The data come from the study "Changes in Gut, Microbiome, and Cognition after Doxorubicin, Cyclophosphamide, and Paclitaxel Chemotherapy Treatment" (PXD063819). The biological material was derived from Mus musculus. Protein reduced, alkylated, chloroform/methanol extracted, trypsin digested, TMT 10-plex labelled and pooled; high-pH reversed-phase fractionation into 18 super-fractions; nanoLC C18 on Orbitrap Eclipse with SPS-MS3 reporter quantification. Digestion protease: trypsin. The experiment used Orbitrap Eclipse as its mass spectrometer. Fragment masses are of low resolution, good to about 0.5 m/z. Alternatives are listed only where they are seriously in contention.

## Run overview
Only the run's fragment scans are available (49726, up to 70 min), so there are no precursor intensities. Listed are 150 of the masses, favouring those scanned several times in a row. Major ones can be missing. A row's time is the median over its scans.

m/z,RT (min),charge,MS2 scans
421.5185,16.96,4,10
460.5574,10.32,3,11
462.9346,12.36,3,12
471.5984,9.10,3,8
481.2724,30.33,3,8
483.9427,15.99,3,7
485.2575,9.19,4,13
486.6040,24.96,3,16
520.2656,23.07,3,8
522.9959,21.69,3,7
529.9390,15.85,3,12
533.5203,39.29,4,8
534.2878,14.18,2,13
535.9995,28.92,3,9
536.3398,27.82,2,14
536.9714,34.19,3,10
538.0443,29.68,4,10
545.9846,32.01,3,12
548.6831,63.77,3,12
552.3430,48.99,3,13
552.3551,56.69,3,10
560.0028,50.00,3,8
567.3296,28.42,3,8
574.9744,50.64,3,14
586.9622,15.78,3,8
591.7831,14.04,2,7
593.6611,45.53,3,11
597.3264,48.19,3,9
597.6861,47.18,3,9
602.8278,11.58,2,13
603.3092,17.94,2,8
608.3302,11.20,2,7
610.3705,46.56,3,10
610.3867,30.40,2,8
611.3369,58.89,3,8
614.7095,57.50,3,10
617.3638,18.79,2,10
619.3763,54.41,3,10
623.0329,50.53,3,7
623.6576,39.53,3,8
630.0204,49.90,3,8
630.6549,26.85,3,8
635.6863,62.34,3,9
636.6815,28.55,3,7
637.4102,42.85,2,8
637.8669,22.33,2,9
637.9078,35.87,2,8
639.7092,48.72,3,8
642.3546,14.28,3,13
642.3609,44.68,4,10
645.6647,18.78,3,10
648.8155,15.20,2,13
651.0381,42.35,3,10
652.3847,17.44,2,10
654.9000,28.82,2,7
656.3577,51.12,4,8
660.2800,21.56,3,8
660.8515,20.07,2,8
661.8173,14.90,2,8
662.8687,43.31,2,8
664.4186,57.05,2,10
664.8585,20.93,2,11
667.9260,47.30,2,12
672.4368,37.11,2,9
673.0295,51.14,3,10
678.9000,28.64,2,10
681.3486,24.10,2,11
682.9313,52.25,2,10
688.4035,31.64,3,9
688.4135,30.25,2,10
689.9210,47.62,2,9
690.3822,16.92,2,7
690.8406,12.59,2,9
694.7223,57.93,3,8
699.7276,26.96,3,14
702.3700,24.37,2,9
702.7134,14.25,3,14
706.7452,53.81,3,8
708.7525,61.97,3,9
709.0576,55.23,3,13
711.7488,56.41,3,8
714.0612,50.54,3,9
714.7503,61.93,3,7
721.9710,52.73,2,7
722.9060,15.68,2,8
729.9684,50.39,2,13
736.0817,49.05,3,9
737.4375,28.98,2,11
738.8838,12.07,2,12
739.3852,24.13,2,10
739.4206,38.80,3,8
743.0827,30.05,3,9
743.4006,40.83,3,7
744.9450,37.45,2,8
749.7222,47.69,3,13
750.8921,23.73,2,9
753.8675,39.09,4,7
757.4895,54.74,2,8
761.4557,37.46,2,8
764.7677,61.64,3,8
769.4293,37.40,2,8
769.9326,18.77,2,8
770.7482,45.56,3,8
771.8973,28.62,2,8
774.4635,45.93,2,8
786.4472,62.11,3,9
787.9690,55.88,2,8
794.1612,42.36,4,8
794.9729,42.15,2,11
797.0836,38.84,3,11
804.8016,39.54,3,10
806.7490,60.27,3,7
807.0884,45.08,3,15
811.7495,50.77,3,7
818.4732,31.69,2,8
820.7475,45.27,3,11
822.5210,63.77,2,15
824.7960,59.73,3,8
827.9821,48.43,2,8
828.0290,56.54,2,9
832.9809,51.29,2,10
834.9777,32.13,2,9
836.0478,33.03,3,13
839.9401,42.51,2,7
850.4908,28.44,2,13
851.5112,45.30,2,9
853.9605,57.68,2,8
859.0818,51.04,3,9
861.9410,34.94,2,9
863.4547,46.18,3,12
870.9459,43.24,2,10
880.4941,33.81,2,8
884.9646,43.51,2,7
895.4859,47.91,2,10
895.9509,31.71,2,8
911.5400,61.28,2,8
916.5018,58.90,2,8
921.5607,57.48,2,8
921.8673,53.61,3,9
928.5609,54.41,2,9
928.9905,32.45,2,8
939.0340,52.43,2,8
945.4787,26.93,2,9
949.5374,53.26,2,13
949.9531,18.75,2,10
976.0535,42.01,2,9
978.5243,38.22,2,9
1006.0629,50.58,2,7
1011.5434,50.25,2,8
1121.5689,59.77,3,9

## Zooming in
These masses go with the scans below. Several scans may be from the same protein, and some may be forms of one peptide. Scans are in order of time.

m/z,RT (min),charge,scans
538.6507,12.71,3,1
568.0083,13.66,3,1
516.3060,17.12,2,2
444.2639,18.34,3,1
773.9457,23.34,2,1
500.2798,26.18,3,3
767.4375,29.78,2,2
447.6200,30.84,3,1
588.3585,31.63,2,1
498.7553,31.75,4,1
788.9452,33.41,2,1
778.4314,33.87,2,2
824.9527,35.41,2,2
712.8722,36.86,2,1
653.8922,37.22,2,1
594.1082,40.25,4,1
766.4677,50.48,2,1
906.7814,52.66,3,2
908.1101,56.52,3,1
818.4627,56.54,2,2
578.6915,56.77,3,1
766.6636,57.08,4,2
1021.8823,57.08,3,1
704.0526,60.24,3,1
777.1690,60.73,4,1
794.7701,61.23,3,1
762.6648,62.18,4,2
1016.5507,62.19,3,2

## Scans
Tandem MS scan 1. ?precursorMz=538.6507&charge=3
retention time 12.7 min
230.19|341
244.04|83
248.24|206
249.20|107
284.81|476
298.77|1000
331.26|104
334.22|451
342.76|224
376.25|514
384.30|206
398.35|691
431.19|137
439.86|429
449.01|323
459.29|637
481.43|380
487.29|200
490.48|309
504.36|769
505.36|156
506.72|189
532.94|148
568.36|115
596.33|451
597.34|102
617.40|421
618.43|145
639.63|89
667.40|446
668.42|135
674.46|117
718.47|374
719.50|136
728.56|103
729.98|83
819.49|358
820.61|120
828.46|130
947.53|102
Likeliest peptide: (tmt)-TQHAQTTLQK(tmt) (confidence 0.99)
Protein: Pleckstrin homology domain-containing family G member 6 (Plekhg6, Q8R0J1)
Peak annotations: 376.25 is y1, 504.36 is y2, 617.40 is y3, 718.47 is y4, 819.49 is y5, 947.53 is y6, 331.26 is b1, 459.29 is b2, 596.33 is b3, 298.77 is b3^2, 667.40 is b4, 334.22 is b4^2, 398.35 is b5^2, 449.01 is b6^2, 487.29 is y2-NH3, 439.86 is b6-H2O^2, 431.19 is a2, 568.36 is a3, 532.94 is precursor-H2O^3, 505.36 is y2 13C, 597.34 is b3 13C, 618.43 is y3 13C, 668.42 is b4 13C, 719.50 is y4 13C, 820.61 is y5 13C

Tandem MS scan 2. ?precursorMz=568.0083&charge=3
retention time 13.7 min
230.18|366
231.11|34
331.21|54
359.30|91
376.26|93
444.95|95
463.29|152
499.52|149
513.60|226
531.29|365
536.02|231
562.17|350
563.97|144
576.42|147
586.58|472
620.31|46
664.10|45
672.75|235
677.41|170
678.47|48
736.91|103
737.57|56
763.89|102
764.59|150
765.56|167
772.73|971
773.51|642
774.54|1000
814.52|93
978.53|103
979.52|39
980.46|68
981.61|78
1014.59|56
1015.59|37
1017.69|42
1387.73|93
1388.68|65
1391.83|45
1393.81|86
Likeliest peptide: (tmt)-EGDK(tmt)HTLSK(tmt) (confidence 0.99)
Protein: Protein S100-A6 (S100a6, P14069)
Peak annotations: 376.26 is y1, 463.29 is y2, 576.42 is y3, 677.41 is y4, 814.52 is y5, 586.58 is y6^2, 672.75 is y8^2, 531.29 is b3, 444.95 is b4^2, 513.60 is b5^2, 563.97 is b6^2, 620.31 is b7^2, 331.21 is a1, 359.30 is b1 or y1-NH3, 562.17 is precursor-H2O^3, 678.47 is y4 13C

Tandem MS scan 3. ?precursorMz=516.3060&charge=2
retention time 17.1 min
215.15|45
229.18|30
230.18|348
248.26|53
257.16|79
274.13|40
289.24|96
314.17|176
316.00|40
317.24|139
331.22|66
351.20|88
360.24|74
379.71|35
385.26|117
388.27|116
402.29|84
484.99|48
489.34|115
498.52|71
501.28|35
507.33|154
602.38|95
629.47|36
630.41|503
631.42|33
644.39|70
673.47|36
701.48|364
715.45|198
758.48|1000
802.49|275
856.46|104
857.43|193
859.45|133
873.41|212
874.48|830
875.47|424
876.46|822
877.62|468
Likeliest peptide: (tmt)-SAEIAGVR (confidence 0.99)
Protein: Molybdopterin synthase sulfur carrier subunit (Mocs2, Q9Z224)
Peak annotations: 274.13 is y2, 331.22 is y3, 402.29 is y4, 644.39 is y6, 715.45 is y7, 317.24 is b1, 388.27 is b2, 630.41 is b4, 701.48 is b5, 758.48 is b6, 857.43 is b7, 257.16 is y2-NH3, 314.17 is y3-NH3, 385.26 is y4-NH3, 289.24 is a1, 360.24 is a2, 489.34 is a3, 602.38 is a4, 673.47 is a5, 507.33 is precursor-H2O^2, 631.42 is b4 13C

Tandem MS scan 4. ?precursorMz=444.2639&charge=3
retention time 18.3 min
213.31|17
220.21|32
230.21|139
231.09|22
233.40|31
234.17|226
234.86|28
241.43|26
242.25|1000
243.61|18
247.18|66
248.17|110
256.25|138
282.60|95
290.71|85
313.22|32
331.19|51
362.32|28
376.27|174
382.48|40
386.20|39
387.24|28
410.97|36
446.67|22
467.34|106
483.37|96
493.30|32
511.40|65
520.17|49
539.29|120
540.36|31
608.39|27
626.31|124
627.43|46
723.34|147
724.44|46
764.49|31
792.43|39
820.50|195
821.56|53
Likeliest peptide: (tmt)-SPPPEFAK(tmt) (confidence 0.50); or anything else (confidence 0.50)
Protein: Importin subunit alpha-5 (Kpna1, Q60960), if the peptide is right
Peak annotations: 376.27 is y1, 723.34 is y4, 362.32 is y4^2, 820.50 is y5, 410.97 is y5^2, 511.40 is b3, 256.25 is b3^2, 608.39 is b4, 493.30 is b3-H2O, 386.20 is a2, 483.37 is a3, 724.44 is y4 13C, 821.56 is y5 13C

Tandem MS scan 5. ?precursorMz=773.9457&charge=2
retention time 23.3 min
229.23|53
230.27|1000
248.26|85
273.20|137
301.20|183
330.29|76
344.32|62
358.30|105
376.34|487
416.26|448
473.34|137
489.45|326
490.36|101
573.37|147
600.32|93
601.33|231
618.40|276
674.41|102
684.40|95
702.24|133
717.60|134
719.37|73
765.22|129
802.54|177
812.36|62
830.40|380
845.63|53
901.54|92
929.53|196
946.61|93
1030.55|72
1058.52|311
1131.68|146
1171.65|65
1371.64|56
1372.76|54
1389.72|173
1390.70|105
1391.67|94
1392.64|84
Likeliest peptide: (tmt)-QIETEVQNK(tmt) (confidence 0.99)
Protein: Voltage-gated chloride channel TMC4 (Tmc4, Q7TQ65)
Peak annotations: 376.34 is y1, 490.36 is y2, 618.40 is y3, 717.60 is y4, 358.30 is b1, 600.32 is b3, 830.40 is b5, 929.53 is b6, 473.34 is y2-NH3, 601.33 is y3-NH3, 684.40 is b4-NH3, 812.36 is b5-H2O, 330.29 is a1, 901.54 is a6, 765.22 is precursor-H2O^2

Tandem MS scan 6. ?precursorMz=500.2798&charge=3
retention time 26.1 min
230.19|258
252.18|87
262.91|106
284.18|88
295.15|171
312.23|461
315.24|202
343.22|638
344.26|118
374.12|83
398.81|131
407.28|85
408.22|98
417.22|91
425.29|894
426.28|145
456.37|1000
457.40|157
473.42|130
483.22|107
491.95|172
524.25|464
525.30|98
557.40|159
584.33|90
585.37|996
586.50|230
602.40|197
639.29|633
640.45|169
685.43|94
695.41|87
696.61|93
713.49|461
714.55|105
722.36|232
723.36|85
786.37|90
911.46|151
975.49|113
Likeliest peptide: (tmt)-ILEQM(ox)DVIHR (confidence 0.99)
Protein: Dipeptidase 1 (Dpep1, P31428)
Peak annotations: 312.23 is y2, 425.29 is y3, 524.25 is y4, 639.29 is y5, 786.37 is y6, 343.22 is b1, 456.37 is b2, 585.37 is b3, 713.49 is b4, 975.49 is b6, 295.15 is y2-NH3, 407.28 is y3-H2O, 408.22 is y3-NH3, 695.41 is b4-H2O, 315.24 is a1, 557.40 is a3, 685.43 is a4, 262.91 is y4^2 or y6^3, 426.28 is y3 13C, 457.40 is b2 13C, 525.30 is y4 13C, 586.50 is b3 13C, 640.45 is y5 13C, 714.55 is b4 13C

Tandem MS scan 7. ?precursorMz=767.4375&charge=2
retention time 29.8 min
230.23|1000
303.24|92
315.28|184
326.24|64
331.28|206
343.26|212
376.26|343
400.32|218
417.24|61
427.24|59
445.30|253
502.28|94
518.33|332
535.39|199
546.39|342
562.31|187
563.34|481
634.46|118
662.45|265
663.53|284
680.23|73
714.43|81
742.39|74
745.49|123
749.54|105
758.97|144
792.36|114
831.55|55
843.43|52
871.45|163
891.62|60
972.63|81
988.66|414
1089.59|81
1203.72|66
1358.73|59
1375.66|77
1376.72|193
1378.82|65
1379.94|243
Likeliest peptide: (tmt)-TNTPVETWK(tmt) (confidence 0.99)
Protein: Endosome/lysosome-associated apoptosis and autophagy regulator 1 (Elapor1, A2AFS3)
Peak annotations: 376.26 is y1, 562.31 is y2, 663.53 is y3, 792.36 is y4, 891.62 is y5, 988.66 is y6, 1089.59 is y7, 1203.72 is y8, 331.28 is b1, 445.30 is b2, 546.39 is b3, 742.39 is b5, 871.45 is b6, 972.63 is b7, 427.24 is b2-H2O, 303.24 is a1, 417.24 is a2, 518.33 is a3, 714.43 is a5, 843.43 is a6

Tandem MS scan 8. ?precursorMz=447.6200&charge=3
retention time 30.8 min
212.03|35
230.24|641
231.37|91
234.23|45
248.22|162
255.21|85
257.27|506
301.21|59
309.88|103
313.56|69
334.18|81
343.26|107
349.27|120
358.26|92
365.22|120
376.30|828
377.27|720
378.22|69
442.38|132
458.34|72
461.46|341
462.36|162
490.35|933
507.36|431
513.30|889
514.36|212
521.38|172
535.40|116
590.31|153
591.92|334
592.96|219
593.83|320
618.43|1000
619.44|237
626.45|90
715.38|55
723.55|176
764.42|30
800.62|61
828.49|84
Likeliest peptide: (tmt)-FLQPIHK(tmt) (confidence 0.99)
Protein: Protein transport protein Sec23B (Sec23b, Q9D662)
Peak annotations: 376.30 is y1, 513.30 is y2, 257.27 is y2^2, 626.45 is y3, 723.55 is y4, 490.35 is b2, 618.43 is b3, 309.88 is b3^2, 715.38 is b4, 828.49 is b5, 349.27 is a1 or b4-H2O^2, 358.26 is b4^2 or y1-H2O, 514.36 is y2 13C, 619.44 is b3 13C

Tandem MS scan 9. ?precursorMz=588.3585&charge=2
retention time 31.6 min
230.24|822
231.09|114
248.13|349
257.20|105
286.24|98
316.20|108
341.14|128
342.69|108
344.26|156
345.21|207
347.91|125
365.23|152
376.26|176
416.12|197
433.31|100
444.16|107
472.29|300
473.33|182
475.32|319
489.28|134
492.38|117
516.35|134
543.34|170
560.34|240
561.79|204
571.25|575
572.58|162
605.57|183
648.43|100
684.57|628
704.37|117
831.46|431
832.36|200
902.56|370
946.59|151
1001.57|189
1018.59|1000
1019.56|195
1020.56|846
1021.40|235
Likeliest peptide: (tmt)-NQVIFAVR (confidence 0.99)
Protein: Molybdopterin synthase sulfur carrier subunit (Mocs2, Q9Z224)
Peak annotations: 345.21 is y3, 492.38 is y4, 704.37 is y6, 344.26 is b1, 472.29 is b2, 571.25 is b3, 684.57 is b4, 831.46 is b5, 902.56 is b6, 1001.57 is b7, 257.20 is y2-NH3, 316.20 is a1, 444.16 is a2, 543.34 is a3, 832.36 is b5 13C

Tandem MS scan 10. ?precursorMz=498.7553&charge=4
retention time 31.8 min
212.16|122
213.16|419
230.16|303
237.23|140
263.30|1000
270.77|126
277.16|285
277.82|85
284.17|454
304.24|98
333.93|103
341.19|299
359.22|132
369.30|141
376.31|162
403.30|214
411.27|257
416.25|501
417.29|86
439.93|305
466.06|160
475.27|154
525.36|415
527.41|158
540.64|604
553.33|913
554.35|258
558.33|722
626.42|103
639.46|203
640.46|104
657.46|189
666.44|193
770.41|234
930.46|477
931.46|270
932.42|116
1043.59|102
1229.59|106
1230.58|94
Likeliest peptide: (tmt)-EGHLPDAIC(cam)MVHVER (confidence 0.99)
Protein: Y+L amino acid transporter 1 (Slc7a7, Q9Z1K8)
Peak annotations: 304.24 is y2, 403.30 is y3, 270.77 is y4^2, 639.46 is y5, 770.41 is y6, 930.46 is y7, 466.06 is y7^2, 1043.59 is y8, 1229.59 is y10, 359.22 is b1, 416.25 is b2, 553.33 is b3, 277.16 is b3^2, 666.44 is b4, 333.93 is b4^2, 439.93 is b6^2, 475.27 is b7^2, 525.36 is a3, 417.29 is b2 13C, 554.35 is b3 13C, 640.46 is y5 13C, 931.46 is y7 13C, 1230.58 is y10 13C

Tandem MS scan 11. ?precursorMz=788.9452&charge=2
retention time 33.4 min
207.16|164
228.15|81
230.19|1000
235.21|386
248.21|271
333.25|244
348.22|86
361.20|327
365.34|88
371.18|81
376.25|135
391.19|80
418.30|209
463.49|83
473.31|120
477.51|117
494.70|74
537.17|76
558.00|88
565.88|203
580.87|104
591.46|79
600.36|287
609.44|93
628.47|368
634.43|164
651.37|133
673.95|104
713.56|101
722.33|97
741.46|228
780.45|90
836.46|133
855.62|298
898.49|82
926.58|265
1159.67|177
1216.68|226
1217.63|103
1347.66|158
Likeliest peptide: (tmt)-MGPLINAPHLER (confidence 0.99)
Protein: 4-trimethylaminobutyraldehyde dehydrogenase (Aldh9a1, Q9JLJ2)
Peak annotations: 651.37 is y5, 722.33 is y6, 836.46 is y7, 1159.67 is y10, 1216.68 is y11, 361.20 is b1, 418.30 is b2, 628.47 is b4, 741.46 is b5, 855.62 is b6, 926.58 is b7, 537.17 is y4-NH3, 634.43 is y5-NH3, 333.25 is a1, 600.36 is a4, 713.56 is a5, 1217.63 is y11 13C

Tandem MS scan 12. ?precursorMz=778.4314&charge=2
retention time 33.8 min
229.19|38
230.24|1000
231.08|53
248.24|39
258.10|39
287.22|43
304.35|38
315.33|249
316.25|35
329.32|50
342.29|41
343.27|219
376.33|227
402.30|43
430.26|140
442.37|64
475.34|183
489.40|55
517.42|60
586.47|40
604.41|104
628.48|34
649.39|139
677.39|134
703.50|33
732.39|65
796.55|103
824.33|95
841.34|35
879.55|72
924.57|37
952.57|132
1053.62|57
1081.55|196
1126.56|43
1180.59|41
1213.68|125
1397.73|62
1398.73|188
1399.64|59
Likeliest peptide: (tmt)-ISSC(cam)FQEVK(tmt) (confidence 0.99)
Protein: Chloride channel accessory 3B (Clca3b, E9PUL3)
Peak annotations: 376.33 is y1, 475.34 is y2, 604.41 is y3, 732.39 is y4, 879.55 is y5, 1126.56 is y7, 1213.68 is y8, 343.27 is b1, 430.26 is b2, 517.42 is b3, 677.39 is b4, 824.33 is b5, 952.57 is b6, 1081.55 is b7, 1180.59 is b8, 586.47 is y3-H2O, 315.33 is a1, 402.30 is a2, 489.40 is a3, 649.39 is a4, 796.55 is a5, 924.57 is a6, 1053.62 is a7

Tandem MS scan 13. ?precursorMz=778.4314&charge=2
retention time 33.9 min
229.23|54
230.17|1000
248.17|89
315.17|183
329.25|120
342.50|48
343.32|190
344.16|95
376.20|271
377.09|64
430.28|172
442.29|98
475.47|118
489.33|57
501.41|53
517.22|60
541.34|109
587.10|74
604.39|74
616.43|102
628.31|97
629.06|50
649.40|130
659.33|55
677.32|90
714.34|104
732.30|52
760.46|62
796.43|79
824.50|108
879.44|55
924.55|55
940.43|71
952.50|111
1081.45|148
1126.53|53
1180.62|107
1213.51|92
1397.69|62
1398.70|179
Same precursor as scan 12 and at about the same time. The peaks in common include scan 12's b8, y1, y2, y3, y4, y5, y7 and y8.
Likeliest peptide: (tmt)-ISSC(cam)FQEVK(tmt) (confidence 0.99)
Protein: Chloride channel accessory 3B (Clca3b, E9PUL3)
Peak annotations: 376.20 is y1, 475.47 is y2, 604.39 is y3, 732.30 is y4, 879.44 is y5, 1126.53 is y7, 1213.51 is y8, 343.32 is b1, 430.28 is b2, 517.22 is b3, 677.32 is b4, 824.50 is b5, 952.50 is b6, 1081.45 is b7, 1180.62 is b8, 714.34 is y4-H2O, 659.33 is b4-H2O, 315.17 is a1, 489.33 is a3, 649.40 is a4, 796.43 is a5, 924.55 is a6, 377.09 is y1 13C

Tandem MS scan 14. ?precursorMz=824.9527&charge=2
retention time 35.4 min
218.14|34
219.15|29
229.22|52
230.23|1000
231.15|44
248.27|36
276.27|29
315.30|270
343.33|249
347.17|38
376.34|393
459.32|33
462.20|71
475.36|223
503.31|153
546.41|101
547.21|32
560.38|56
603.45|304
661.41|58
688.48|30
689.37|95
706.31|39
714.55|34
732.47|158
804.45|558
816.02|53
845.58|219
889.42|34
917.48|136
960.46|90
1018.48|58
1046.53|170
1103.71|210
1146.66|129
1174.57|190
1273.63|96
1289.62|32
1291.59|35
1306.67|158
Likeliest peptide: (tmt)-IC(cam)GEDLEGAVK(tmt) (confidence 0.99)
Protein: Endosome/lysosome-associated apoptosis and autophagy regulator 1 (Elapor1, A2AFS3)
Peak annotations: 376.34 is y1, 546.41 is y3, 603.45 is y4, 732.47 is y5, 845.58 is y6, 960.46 is y7, 1146.66 is y9, 1306.67 is y10, 343.33 is b1, 503.31 is b2, 560.38 is b3, 689.37 is b4, 804.45 is b5, 917.48 is b6, 1046.53 is b7, 1103.71 is b8, 1174.57 is b9, 1273.63 is b10, 714.55 is y5-H2O, 1289.62 is y10-NH3, 315.30 is a1, 661.41 is a4, 889.42 is a6, 1018.48 is a7, 475.36 is y2 or a2, 816.02 is precursor-H2O^2, 547.21 is y3 13C

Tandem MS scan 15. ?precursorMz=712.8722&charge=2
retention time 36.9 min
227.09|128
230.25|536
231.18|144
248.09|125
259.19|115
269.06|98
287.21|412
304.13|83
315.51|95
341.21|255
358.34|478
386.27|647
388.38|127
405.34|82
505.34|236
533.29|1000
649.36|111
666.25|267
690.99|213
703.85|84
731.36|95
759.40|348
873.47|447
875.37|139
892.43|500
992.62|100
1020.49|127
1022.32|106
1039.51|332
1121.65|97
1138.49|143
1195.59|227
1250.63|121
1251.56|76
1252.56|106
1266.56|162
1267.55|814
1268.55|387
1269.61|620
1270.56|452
Likeliest peptide: (tmt)-GVFPENFTER (confidence 0.99)
Protein: Myc box-dependent-interacting protein 1 (Bin1, O08539)
Peak annotations: 304.13 is y2, 405.34 is y3, 666.25 is y5, 892.43 is y7, 1039.51 is y8, 1138.49 is y9, 287.21 is b1, 386.27 is b2, 533.29 is b3, 759.40 is b5, 873.47 is b6, 1020.49 is b7, 1121.65 is b8, 1250.63 is b9, 649.36 is y5-NH3, 875.37 is y7-NH3, 259.19 is a1, 358.34 is a2, 505.34 is a3, 703.85 is precursor-H2O^2, 1251.56 is b9 13C

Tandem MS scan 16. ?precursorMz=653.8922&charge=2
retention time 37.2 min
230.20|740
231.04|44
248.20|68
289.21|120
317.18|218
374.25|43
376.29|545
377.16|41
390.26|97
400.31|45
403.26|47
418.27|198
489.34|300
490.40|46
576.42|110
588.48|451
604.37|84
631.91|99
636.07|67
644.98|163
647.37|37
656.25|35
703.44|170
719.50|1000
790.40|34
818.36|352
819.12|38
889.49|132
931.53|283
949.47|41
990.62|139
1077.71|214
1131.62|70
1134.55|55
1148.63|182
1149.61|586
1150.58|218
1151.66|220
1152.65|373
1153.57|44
Likeliest peptide: (tmt)-STWDVIK(tmt) (confidence 0.99)
Protein: Chloride channel accessory 3B (Clca3b, E9PUL3)
Peak annotations: 376.29 is y1, 489.34 is y2, 588.48 is y3, 703.44 is y4, 889.49 is y5, 990.62 is y6, 317.18 is b1, 418.27 is b2, 604.37 is b3, 719.50 is b4, 818.36 is b5, 931.53 is b6, 400.31 is b2-H2O, 289.21 is a1, 390.26 is a2, 576.42 is a3, 790.40 is a5, 644.98 is precursor-H2O^2, 377.16 is y1 13C, 490.40 is y2 13C

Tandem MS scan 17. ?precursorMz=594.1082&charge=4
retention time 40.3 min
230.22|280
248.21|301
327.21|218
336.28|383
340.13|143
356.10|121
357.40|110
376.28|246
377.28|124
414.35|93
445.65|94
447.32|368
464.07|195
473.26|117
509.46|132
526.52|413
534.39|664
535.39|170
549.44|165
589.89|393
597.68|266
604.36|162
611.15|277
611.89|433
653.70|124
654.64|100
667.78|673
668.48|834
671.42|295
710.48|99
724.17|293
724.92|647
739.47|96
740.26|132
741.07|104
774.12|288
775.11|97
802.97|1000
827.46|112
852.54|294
Likeliest peptide: (tmt)-FSDK(tmt)DGLLIVGVHSAK(tmt) (confidence 0.99)
Protein: NHL repeat-containing protein 2 (Nhlrc2, Q8BZW8)
Peak annotations: 376.28 is y1, 447.32 is y2, 534.39 is y3, 671.42 is y4, 336.28 is y4^2, 827.46 is y6, 414.35 is y6^2, 526.52 is b5^2, 667.78 is b8^2, 724.92 is b9^2, 774.12 is b10^2, 802.97 is b11^2, 710.48 is y12-H2O^2, 589.89 is precursor-H2O^4, 535.39 is y3 13C

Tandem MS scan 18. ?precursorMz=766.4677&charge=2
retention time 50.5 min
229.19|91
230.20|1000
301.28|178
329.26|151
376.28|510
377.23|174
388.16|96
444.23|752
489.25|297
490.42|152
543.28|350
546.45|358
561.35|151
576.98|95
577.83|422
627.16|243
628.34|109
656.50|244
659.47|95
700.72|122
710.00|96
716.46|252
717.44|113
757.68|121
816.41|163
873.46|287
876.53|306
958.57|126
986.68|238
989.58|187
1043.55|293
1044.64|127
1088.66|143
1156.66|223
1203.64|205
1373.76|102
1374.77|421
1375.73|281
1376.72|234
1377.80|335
Likeliest peptide: (tmt)-VDVLC(cam)GIGIK(tmt) (confidence 0.99)
Protein: HECT-type E3 ubiquitin transferase (Herc1, E9PZP8)
Peak annotations: 376.28 is y1, 489.25 is y2, 546.45 is y3, 659.47 is y4, 716.46 is y5, 876.53 is y6, 989.58 is y7, 1088.66 is y8, 1203.64 is y9, 329.26 is b1, 444.23 is b2, 543.28 is b3, 656.50 is b4, 816.41 is b5, 873.46 is b6, 986.68 is b7, 1043.55 is b8, 1156.66 is b9, 301.28 is a1, 958.57 is a7, 757.68 is precursor-H2O^2, 377.23 is y1 13C, 717.44 is y5 13C, 1044.64 is b8 13C

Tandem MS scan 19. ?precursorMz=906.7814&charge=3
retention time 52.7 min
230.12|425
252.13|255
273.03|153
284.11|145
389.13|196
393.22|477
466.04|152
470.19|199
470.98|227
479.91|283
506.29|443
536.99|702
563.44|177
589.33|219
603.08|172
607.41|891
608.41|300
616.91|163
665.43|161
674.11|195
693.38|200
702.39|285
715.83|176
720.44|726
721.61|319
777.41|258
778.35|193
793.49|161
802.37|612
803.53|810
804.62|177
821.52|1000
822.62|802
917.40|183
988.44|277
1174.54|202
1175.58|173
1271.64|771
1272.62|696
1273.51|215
Likeliest peptide: (tmt)-YLTLTHNC(cam)NTPWADNWLVDR (confidence 0.99)
Protein: Dipeptidase 1 (Dpep1, P31428)
Peak annotations: 389.13 is y3, 252.13 is y4^2, 802.37 is y6, 917.40 is y7, 988.44 is y8, 1174.54 is y9, 1271.64 is y10, 393.22 is b1, 506.29 is b2, 607.41 is b3, 720.44 is b4, 821.52 is b5, 479.91 is b6^2, 536.99 is b7^2, 616.91 is b8^2, 674.11 is b9^2, 273.03 is y2-NH3, 589.33 is b3-H2O, 702.39 is b4-H2O, 803.53 is b5-H2O, 793.49 is a5, 715.83 is b10-NH3^2 or b10-H2O^2, 608.41 is b3 13C, 721.61 is b4 13C, 804.62 is b5-H2O 13C, 1175.58 is y9 13C

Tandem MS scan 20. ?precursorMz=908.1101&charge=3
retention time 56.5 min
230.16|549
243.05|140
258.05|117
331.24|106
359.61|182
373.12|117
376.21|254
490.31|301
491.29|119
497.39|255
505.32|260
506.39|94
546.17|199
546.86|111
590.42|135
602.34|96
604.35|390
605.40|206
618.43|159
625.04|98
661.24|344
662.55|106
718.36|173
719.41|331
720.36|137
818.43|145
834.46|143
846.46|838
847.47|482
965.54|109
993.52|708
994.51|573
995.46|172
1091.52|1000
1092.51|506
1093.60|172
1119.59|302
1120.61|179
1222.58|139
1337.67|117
Likeliest peptide: (tmt)-AGFVGGQFWSAYMPC(cam)DTQNK(tmt) (confidence 0.99)
Protein: Dipeptidase 1 (Dpep1, P31428)
Peak annotations: 376.21 is y1, 490.31 is y2, 618.43 is y3, 719.41 is y4, 834.46 is y5, 994.51 is y6, 1091.52 is y7, 546.17 is y7^2, 1222.58 is y8, 505.32 is b3, 604.35 is b4, 661.24 is b5, 331.24 is b5^2, 718.36 is b6, 846.46 is b7, 993.52 is b8, 497.39 is b8^2, 590.42 is b9^2, 1337.67 is b11, 625.04 is b10-H2O^2, 818.43 is a7, 965.54 is a8, 491.29 is y2 13C, 506.39 is b3 13C, 605.40 is b4 13C, 720.36 is y4 13C, 847.47 is b7 13C, 995.46 is y6 13C, 1092.51 is y7 13C

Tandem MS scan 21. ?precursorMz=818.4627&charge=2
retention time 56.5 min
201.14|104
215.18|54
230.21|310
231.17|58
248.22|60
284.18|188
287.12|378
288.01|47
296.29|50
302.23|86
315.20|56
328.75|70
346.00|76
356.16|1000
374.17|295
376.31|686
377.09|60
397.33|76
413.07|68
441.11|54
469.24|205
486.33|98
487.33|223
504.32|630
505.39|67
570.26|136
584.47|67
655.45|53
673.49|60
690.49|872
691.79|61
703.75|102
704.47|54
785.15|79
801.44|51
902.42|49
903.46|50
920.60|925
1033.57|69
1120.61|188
Likeliest peptide: (ac)-AEMGSK(tmt)GVTAGK(tmt) (confidence 0.90)
Protein: Myc box-dependent-interacting protein 1 (Bin1, O08539)
Peak annotations: 376.31 is y1, 504.32 is y3, 704.47 is y5, 374.17 is b3, 486.33 is y3-H2O, 487.33 is y3-NH3, 356.16 is b3-H2O, 413.07 is b4-H2O, 215.18 is a2, 346.00 is a3, 505.39 is y3 13C

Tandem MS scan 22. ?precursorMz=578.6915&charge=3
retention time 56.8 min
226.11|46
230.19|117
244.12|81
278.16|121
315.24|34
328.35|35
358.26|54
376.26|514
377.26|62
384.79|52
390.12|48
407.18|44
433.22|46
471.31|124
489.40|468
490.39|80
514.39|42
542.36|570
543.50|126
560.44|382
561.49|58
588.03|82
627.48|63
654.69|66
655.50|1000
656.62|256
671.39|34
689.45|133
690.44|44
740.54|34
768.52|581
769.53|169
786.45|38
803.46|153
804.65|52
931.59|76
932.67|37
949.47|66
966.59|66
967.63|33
Likeliest peptide: (tmt)-GALALIYNEALK(tmt) (confidence 0.99)
Protein: Protein S100-A6 (S100a6, P14069)
Peak annotations: 376.26 is y1, 489.40 is y2, 560.44 is y3, 689.45 is y4, 803.46 is y5, 966.59 is y6, 471.31 is b3, 542.36 is b4, 655.50 is b5, 768.52 is b6, 384.79 is b6^2, 931.59 is b7, 786.45 is y5-NH3, 627.48 is a5, 588.03 is b9^2 or y8-H2O^2, 377.26 is y1 13C, 490.39 is y2 13C, 543.50 is b4 13C, 561.49 is y3 13C, 656.62 is b5 13C, 690.44 is y4 13C, 769.53 is b6 13C, 804.65 is y5 13C, 932.67 is b7 13C, 967.63 is y6 13C

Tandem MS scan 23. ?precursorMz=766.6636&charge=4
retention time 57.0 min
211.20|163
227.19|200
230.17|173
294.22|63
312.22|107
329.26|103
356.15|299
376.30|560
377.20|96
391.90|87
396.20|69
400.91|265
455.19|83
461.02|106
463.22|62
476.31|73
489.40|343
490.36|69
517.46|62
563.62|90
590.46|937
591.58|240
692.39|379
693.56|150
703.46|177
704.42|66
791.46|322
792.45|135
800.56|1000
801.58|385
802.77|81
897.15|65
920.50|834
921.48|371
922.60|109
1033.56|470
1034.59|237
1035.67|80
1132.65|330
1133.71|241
Likeliest peptide: (tmt)-VFSEVELVSNNM(ox)QSPEEVPITLK(tmt) (confidence 0.99)
Protein: Dipeptidase 1 (Dpep1, P31428)
Peak annotations: 376.30 is y1, 489.40 is y2, 590.46 is y3, 703.46 is y4, 800.56 is y5, 400.91 is y5^2, 329.26 is b1, 476.31 is b2, 692.39 is b4, 791.46 is b5, 396.20 is b5^2, 920.50 is b6, 461.02 is b6^2, 1033.56 is b7, 517.46 is b7^2, 1132.65 is b8 or b18^2, 377.20 is y1 13C, 490.36 is y2 13C, 591.58 is y3 13C, 693.56 is b4 13C, 704.42 is y4 13C, 792.45 is b5 13C, 801.58 is y5 13C, 921.48 is b6 13C, 1034.59 is b7 13C

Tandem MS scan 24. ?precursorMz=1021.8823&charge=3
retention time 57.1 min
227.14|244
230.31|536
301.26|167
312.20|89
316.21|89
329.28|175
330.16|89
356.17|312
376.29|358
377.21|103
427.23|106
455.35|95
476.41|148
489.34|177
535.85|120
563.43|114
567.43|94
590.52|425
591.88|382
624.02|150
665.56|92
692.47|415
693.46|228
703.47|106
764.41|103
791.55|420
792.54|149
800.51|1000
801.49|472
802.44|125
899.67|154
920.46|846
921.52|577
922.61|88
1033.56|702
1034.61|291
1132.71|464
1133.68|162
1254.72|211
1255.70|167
Same neutral mass as scan 23, in a different charge state and at about the same time. Recurring here: scan 23's b5, b6, b7, y1, y2, y3, y4 and y5.
Likeliest peptide: (tmt)-VFSEVELVSNNM(ox)QSPEEVPITLK(tmt) (confidence 0.99)
Protein: Dipeptidase 1 (Dpep1, P31428)
Peak annotations: 376.29 is y1, 489.34 is y2, 590.52 is y3, 703.47 is y4, 800.51 is y5, 899.67 is y6, 1254.72 is y9, 329.28 is b1, 476.41 is b2, 563.43 is b3, 692.47 is b4, 791.55 is b5, 920.46 is b6, 1033.56 is b7, 301.26 is a1, 1132.71 is b8 or b18^2, 377.21 is y1 13C, 693.46 is b4 13C, 792.54 is b5 13C, 801.49 is y5 13C, 921.52 is b6 13C, 1034.61 is b7 13C, 1255.70 is y9 13C

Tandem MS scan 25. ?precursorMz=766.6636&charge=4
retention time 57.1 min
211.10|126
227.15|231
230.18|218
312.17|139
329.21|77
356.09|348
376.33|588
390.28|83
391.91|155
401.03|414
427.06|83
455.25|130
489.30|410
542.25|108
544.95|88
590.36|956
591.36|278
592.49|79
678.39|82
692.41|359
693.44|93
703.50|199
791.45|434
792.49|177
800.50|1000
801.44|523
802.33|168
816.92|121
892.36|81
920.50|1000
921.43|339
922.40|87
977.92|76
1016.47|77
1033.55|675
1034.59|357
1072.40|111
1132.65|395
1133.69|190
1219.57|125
Same precursor as scan 23 and at about the same time. Recurring here: that scan's b6, b7, y1, y2, y3, y4, y5 and y5^2.
Likeliest peptide: (tmt)-VFSEVELVSNNM(ox)QSPEEVPITLK(tmt) (confidence 0.99)
Protein: Dipeptidase 1 (Dpep1, P31428)
Peak annotations: 376.33 is y1, 489.30 is y2, 590.36 is y3, 703.50 is y4, 800.50 is y5, 401.03 is y5^2, 1072.40 is y17^2, 329.21 is b1, 692.41 is b4, 791.45 is b5, 920.50 is b6, 1033.55 is b7, 1219.57 is b9, 1132.65 is b8 or b18^2, 591.36 is y3 13C, 693.44 is b4 13C, 792.49 is b5 13C, 801.44 is y5 13C, 921.43 is b6 13C, 1034.59 is b7 13C

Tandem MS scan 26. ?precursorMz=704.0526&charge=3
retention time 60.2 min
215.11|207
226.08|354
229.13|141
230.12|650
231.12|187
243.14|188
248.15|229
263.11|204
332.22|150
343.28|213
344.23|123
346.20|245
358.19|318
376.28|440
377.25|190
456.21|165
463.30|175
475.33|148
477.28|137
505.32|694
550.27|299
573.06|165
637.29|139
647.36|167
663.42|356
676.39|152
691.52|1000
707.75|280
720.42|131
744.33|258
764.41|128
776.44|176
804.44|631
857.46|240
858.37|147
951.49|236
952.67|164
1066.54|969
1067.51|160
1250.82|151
Likeliest peptide: (tmt)-EDVNGLIDAFSGISSK(tmt) (confidence 0.99)
Protein: Chloride channel accessory 3B (Clca3b, E9PUL3)
Peak annotations: 376.28 is y1, 463.30 is y2, 550.27 is y3, 663.42 is y4, 332.22 is y4^2, 720.42 is y5, 744.33 is b5, 857.46 is b6, 358.19 is y1-H2O, 456.21 is b2-H2O, 858.37 is b6 13C

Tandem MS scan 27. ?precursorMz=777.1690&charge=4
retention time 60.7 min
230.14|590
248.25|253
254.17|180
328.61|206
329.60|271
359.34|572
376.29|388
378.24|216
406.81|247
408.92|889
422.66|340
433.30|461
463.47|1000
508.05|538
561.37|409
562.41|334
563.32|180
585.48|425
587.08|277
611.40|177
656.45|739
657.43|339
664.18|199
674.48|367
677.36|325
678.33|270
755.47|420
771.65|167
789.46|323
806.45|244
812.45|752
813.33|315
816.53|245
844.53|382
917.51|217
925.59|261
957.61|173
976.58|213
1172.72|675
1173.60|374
Likeliest peptide: (tmt)-VAGAGAVGLGGDYDGVTMLPVGLEDVSK(tmt) (confidence 0.90)
Protein: Dipeptidase 1 (Dpep1, P31428)
Peak annotations: 376.29 is y1, 463.47 is y2, 562.41 is y3, 677.36 is y4, 806.45 is y5, 976.58 is y7, 1172.72 is y9, 587.08 is y9^2, 585.48 is b5, 656.45 is b6, 755.47 is b7, 378.24 is b7^2, 812.45 is b8, 406.81 is b8^2, 925.59 is b9, 789.46 is y5-NH3, 657.43 is b6 13C, 813.33 is b8 13C, 1173.60 is y9 13C

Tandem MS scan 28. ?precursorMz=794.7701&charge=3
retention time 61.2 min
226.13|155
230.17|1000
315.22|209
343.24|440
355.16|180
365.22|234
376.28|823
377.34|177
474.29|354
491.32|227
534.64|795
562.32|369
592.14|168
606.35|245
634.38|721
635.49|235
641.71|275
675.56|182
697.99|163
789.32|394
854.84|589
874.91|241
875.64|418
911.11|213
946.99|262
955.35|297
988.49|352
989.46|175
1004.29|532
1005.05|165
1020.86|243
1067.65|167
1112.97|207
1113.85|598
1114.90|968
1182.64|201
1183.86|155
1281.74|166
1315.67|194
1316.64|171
Likeliest peptide: (tmt)-QDSVITDEINYSLIWK(tmt) (confidence 0.90)
Protein: Glutamate--cysteine ligase catalytic subunit (Gclc, P97494)
Peak annotations: 376.28 is y1, 562.32 is y2, 675.56 is y3, 875.64 is y5, 697.99 is y9^2, 955.35 is y14^2, 988.49 is b7, 854.84 is b13^2, 911.11 is b14^2, 1004.29 is b15^2, 946.99 is y14-NH3^2 or y14-H2O^2, 377.34 is y1 13C, 989.46 is b7 13C

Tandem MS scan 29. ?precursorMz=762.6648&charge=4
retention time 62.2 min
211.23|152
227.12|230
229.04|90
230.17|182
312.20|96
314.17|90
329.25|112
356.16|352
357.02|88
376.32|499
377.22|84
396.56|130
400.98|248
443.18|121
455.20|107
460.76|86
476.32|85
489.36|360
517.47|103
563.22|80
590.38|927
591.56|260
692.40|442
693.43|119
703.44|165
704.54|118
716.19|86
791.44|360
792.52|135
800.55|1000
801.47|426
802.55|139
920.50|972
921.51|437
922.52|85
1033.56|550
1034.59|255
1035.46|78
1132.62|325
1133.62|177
Compared with scan 24, this peptide measures about 15.99 Da lighter. Shared peaks include scan 24's b5, b6, b7, y1, y2, y3, y4 and y5.
Likeliest peptide: (tmt)-VFSEVELVSNNMQSPEEVPITLK(tmt) (confidence 0.99)
Protein: Dipeptidase 1 (Dpep1, P31428)
Peak annotations: 376.32 is y1, 489.36 is y2, 590.38 is y3, 703.44 is y4, 800.55 is y5, 400.98 is y5^2, 329.25 is b1, 476.32 is b2, 563.22 is b3, 692.40 is b4, 791.44 is b5, 920.50 is b6, 460.76 is b6^2, 1033.56 is b7, 517.47 is b7^2, 1132.62 is b8, 377.22 is y1 13C, 591.56 is y3 13C, 693.43 is b4 13C, 792.52 is b5 13C, 801.47 is y5 13C, 921.51 is b6 13C, 1034.59 is b7 13C, 1133.62 is b8 13C

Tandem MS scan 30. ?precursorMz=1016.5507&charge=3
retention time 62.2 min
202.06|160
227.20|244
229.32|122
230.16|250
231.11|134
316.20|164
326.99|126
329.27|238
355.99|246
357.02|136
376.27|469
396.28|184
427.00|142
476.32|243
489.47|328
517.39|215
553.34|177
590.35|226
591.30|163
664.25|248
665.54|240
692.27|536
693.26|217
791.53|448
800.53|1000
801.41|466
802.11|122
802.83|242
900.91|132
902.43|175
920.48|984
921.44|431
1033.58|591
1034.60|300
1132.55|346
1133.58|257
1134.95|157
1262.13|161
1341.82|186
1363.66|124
Same neutral mass as scan 29, in a different charge state and at about the same time. The peaks in common include that scan's b6, b7, b7^2, b8, y1, y2, y3 and y5.
Likeliest peptide: (tmt)-VFSEVELVSNNMQSPEEVPITLK(tmt) (confidence 0.99)
Protein: Dipeptidase 1 (Dpep1, P31428)
Peak annotations: 376.27 is y1, 489.47 is y2, 590.35 is y3, 800.53 is y5, 1341.82 is y10, 329.27 is b1, 476.32 is b2, 692.27 is b4, 791.53 is b5, 396.28 is b5^2, 920.48 is b6, 1033.58 is b7, 517.39 is b7^2, 1132.55 is b8, 902.43 is b6-H2O, 693.26 is b4 13C, 801.41 is y5 13C, 921.44 is b6 13C, 1034.60 is b7 13C, 1133.58 is b8 13C

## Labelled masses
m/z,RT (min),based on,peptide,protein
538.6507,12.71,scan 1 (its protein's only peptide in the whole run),(tmt)-TQHAQTTLQK(tmt),Plekhg6 (rests on one peptide)
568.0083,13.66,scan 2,(tmt)-EGDK(tmt)HTLSK(tmt),S100a6
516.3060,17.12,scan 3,(tmt)-SAEIAGVR,Mocs2
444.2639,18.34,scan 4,(tmt)-SPPPEFAK(tmt) (uncertain),"Kpna1, if the peptide is right"
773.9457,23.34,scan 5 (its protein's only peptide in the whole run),(tmt)-QIETEVQNK(tmt),Tmc4 (rests on one peptide)
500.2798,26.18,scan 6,(tmt)-ILEQM(ox)DVIHR,Dpep1
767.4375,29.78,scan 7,(tmt)-TNTPVETWK(tmt),Elapor1
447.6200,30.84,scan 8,(tmt)-FLQPIHK(tmt),Sec23b
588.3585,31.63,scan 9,(tmt)-NQVIFAVR,Mocs2
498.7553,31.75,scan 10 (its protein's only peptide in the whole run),(tmt)-EGHLPDAIC(cam)MVHVER,Slc7a7 (rests on one peptide)
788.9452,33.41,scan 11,(tmt)-MGPLINAPHLER,Aldh9a1
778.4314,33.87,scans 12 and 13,(tmt)-ISSC(cam)FQEVK(tmt),Clca3b
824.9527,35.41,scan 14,(tmt)-IC(cam)GEDLEGAVK(tmt),Elapor1
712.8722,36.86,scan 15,(tmt)-GVFPENFTER,Bin1
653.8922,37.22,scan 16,(tmt)-STWDVIK(tmt),Clca3b
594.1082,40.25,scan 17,(tmt)-FSDK(tmt)DGLLIVGVHSAK(tmt),Nhlrc2
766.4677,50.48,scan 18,(tmt)-VDVLC(cam)GIGIK(tmt),Herc1
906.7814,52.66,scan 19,(tmt)-YLTLTHNC(cam)NTPWADNWLVDR,Dpep1
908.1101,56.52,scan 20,(tmt)-AGFVGGQFWSAYMPC(cam)DTQNK(tmt),Dpep1
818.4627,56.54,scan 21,(ac)-AEMGSK(tmt)GVTAGK(tmt),Bin1
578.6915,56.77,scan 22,(tmt)-GALALIYNEALK(tmt),S100a6
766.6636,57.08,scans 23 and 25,(tmt)-VFSEVELVSNNM(ox)QSPEEVPITLK(tmt),Dpep1
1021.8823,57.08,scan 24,(tmt)-VFSEVELVSNNM(ox)QSPEEVPITLK(tmt),Dpep1
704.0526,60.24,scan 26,(tmt)-EDVNGLIDAFSGISSK(tmt),Clca3b
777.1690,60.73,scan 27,(tmt)-VAGAGAVGLGGDYDGVTMLPVGLEDVSK(tmt),Dpep1
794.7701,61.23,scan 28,(tmt)-QDSVITDEINYSLIWK(tmt),Gclc
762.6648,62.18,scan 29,(tmt)-VFSEVELVSNNMQSPEEVPITLK(tmt),Dpep1
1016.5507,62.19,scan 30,(tmt)-VFSEVELVSNNMQSPEEVPITLK(tmt),Dpep1

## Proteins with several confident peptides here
- Scans 2 and 22: 2 peptides of Protein S100-A6 (S100a6, P14069). These scans cover residues 23-31 and 78-89 of its 89 residues.
- Scans 3 and 9: 2 peptides of Molybdopterin synthase sulfur carrier subunit (Mocs2, Q9Z224). These scans cover residues 15-22 and 53-60 of its 88 residues.
- Scans 6, 19, 20, 23, 24, 25, 27, 29 and 30: 5 peptides of Dipeptidase 1 (Dpep1, P31428). These scans cover residues 73-92, 98-107, 163-182, 293-320 and 349-371 of its 410 residues.
- Scans 7 and 14: 2 peptides of Endosome/lysosome-associated apoptosis and autophagy regulator 1 (Elapor1, A2AFS3). These scans cover residues 355-365 and 517-525 of its 1009 residues.
- Scans 12, 13, 16 and 26: 3 peptides of Chloride channel accessory 3B (Clca3b, E9PUL3). These scans cover residues 271-277, 424-432 and 467-482 of its 1044 residues.
- Scans 15 and 21: 2 peptides of Myc box-dependent-interacting protein 1 (Bin1, O08539). These scans cover residues 2-13 and 577-586 of its 588 residues.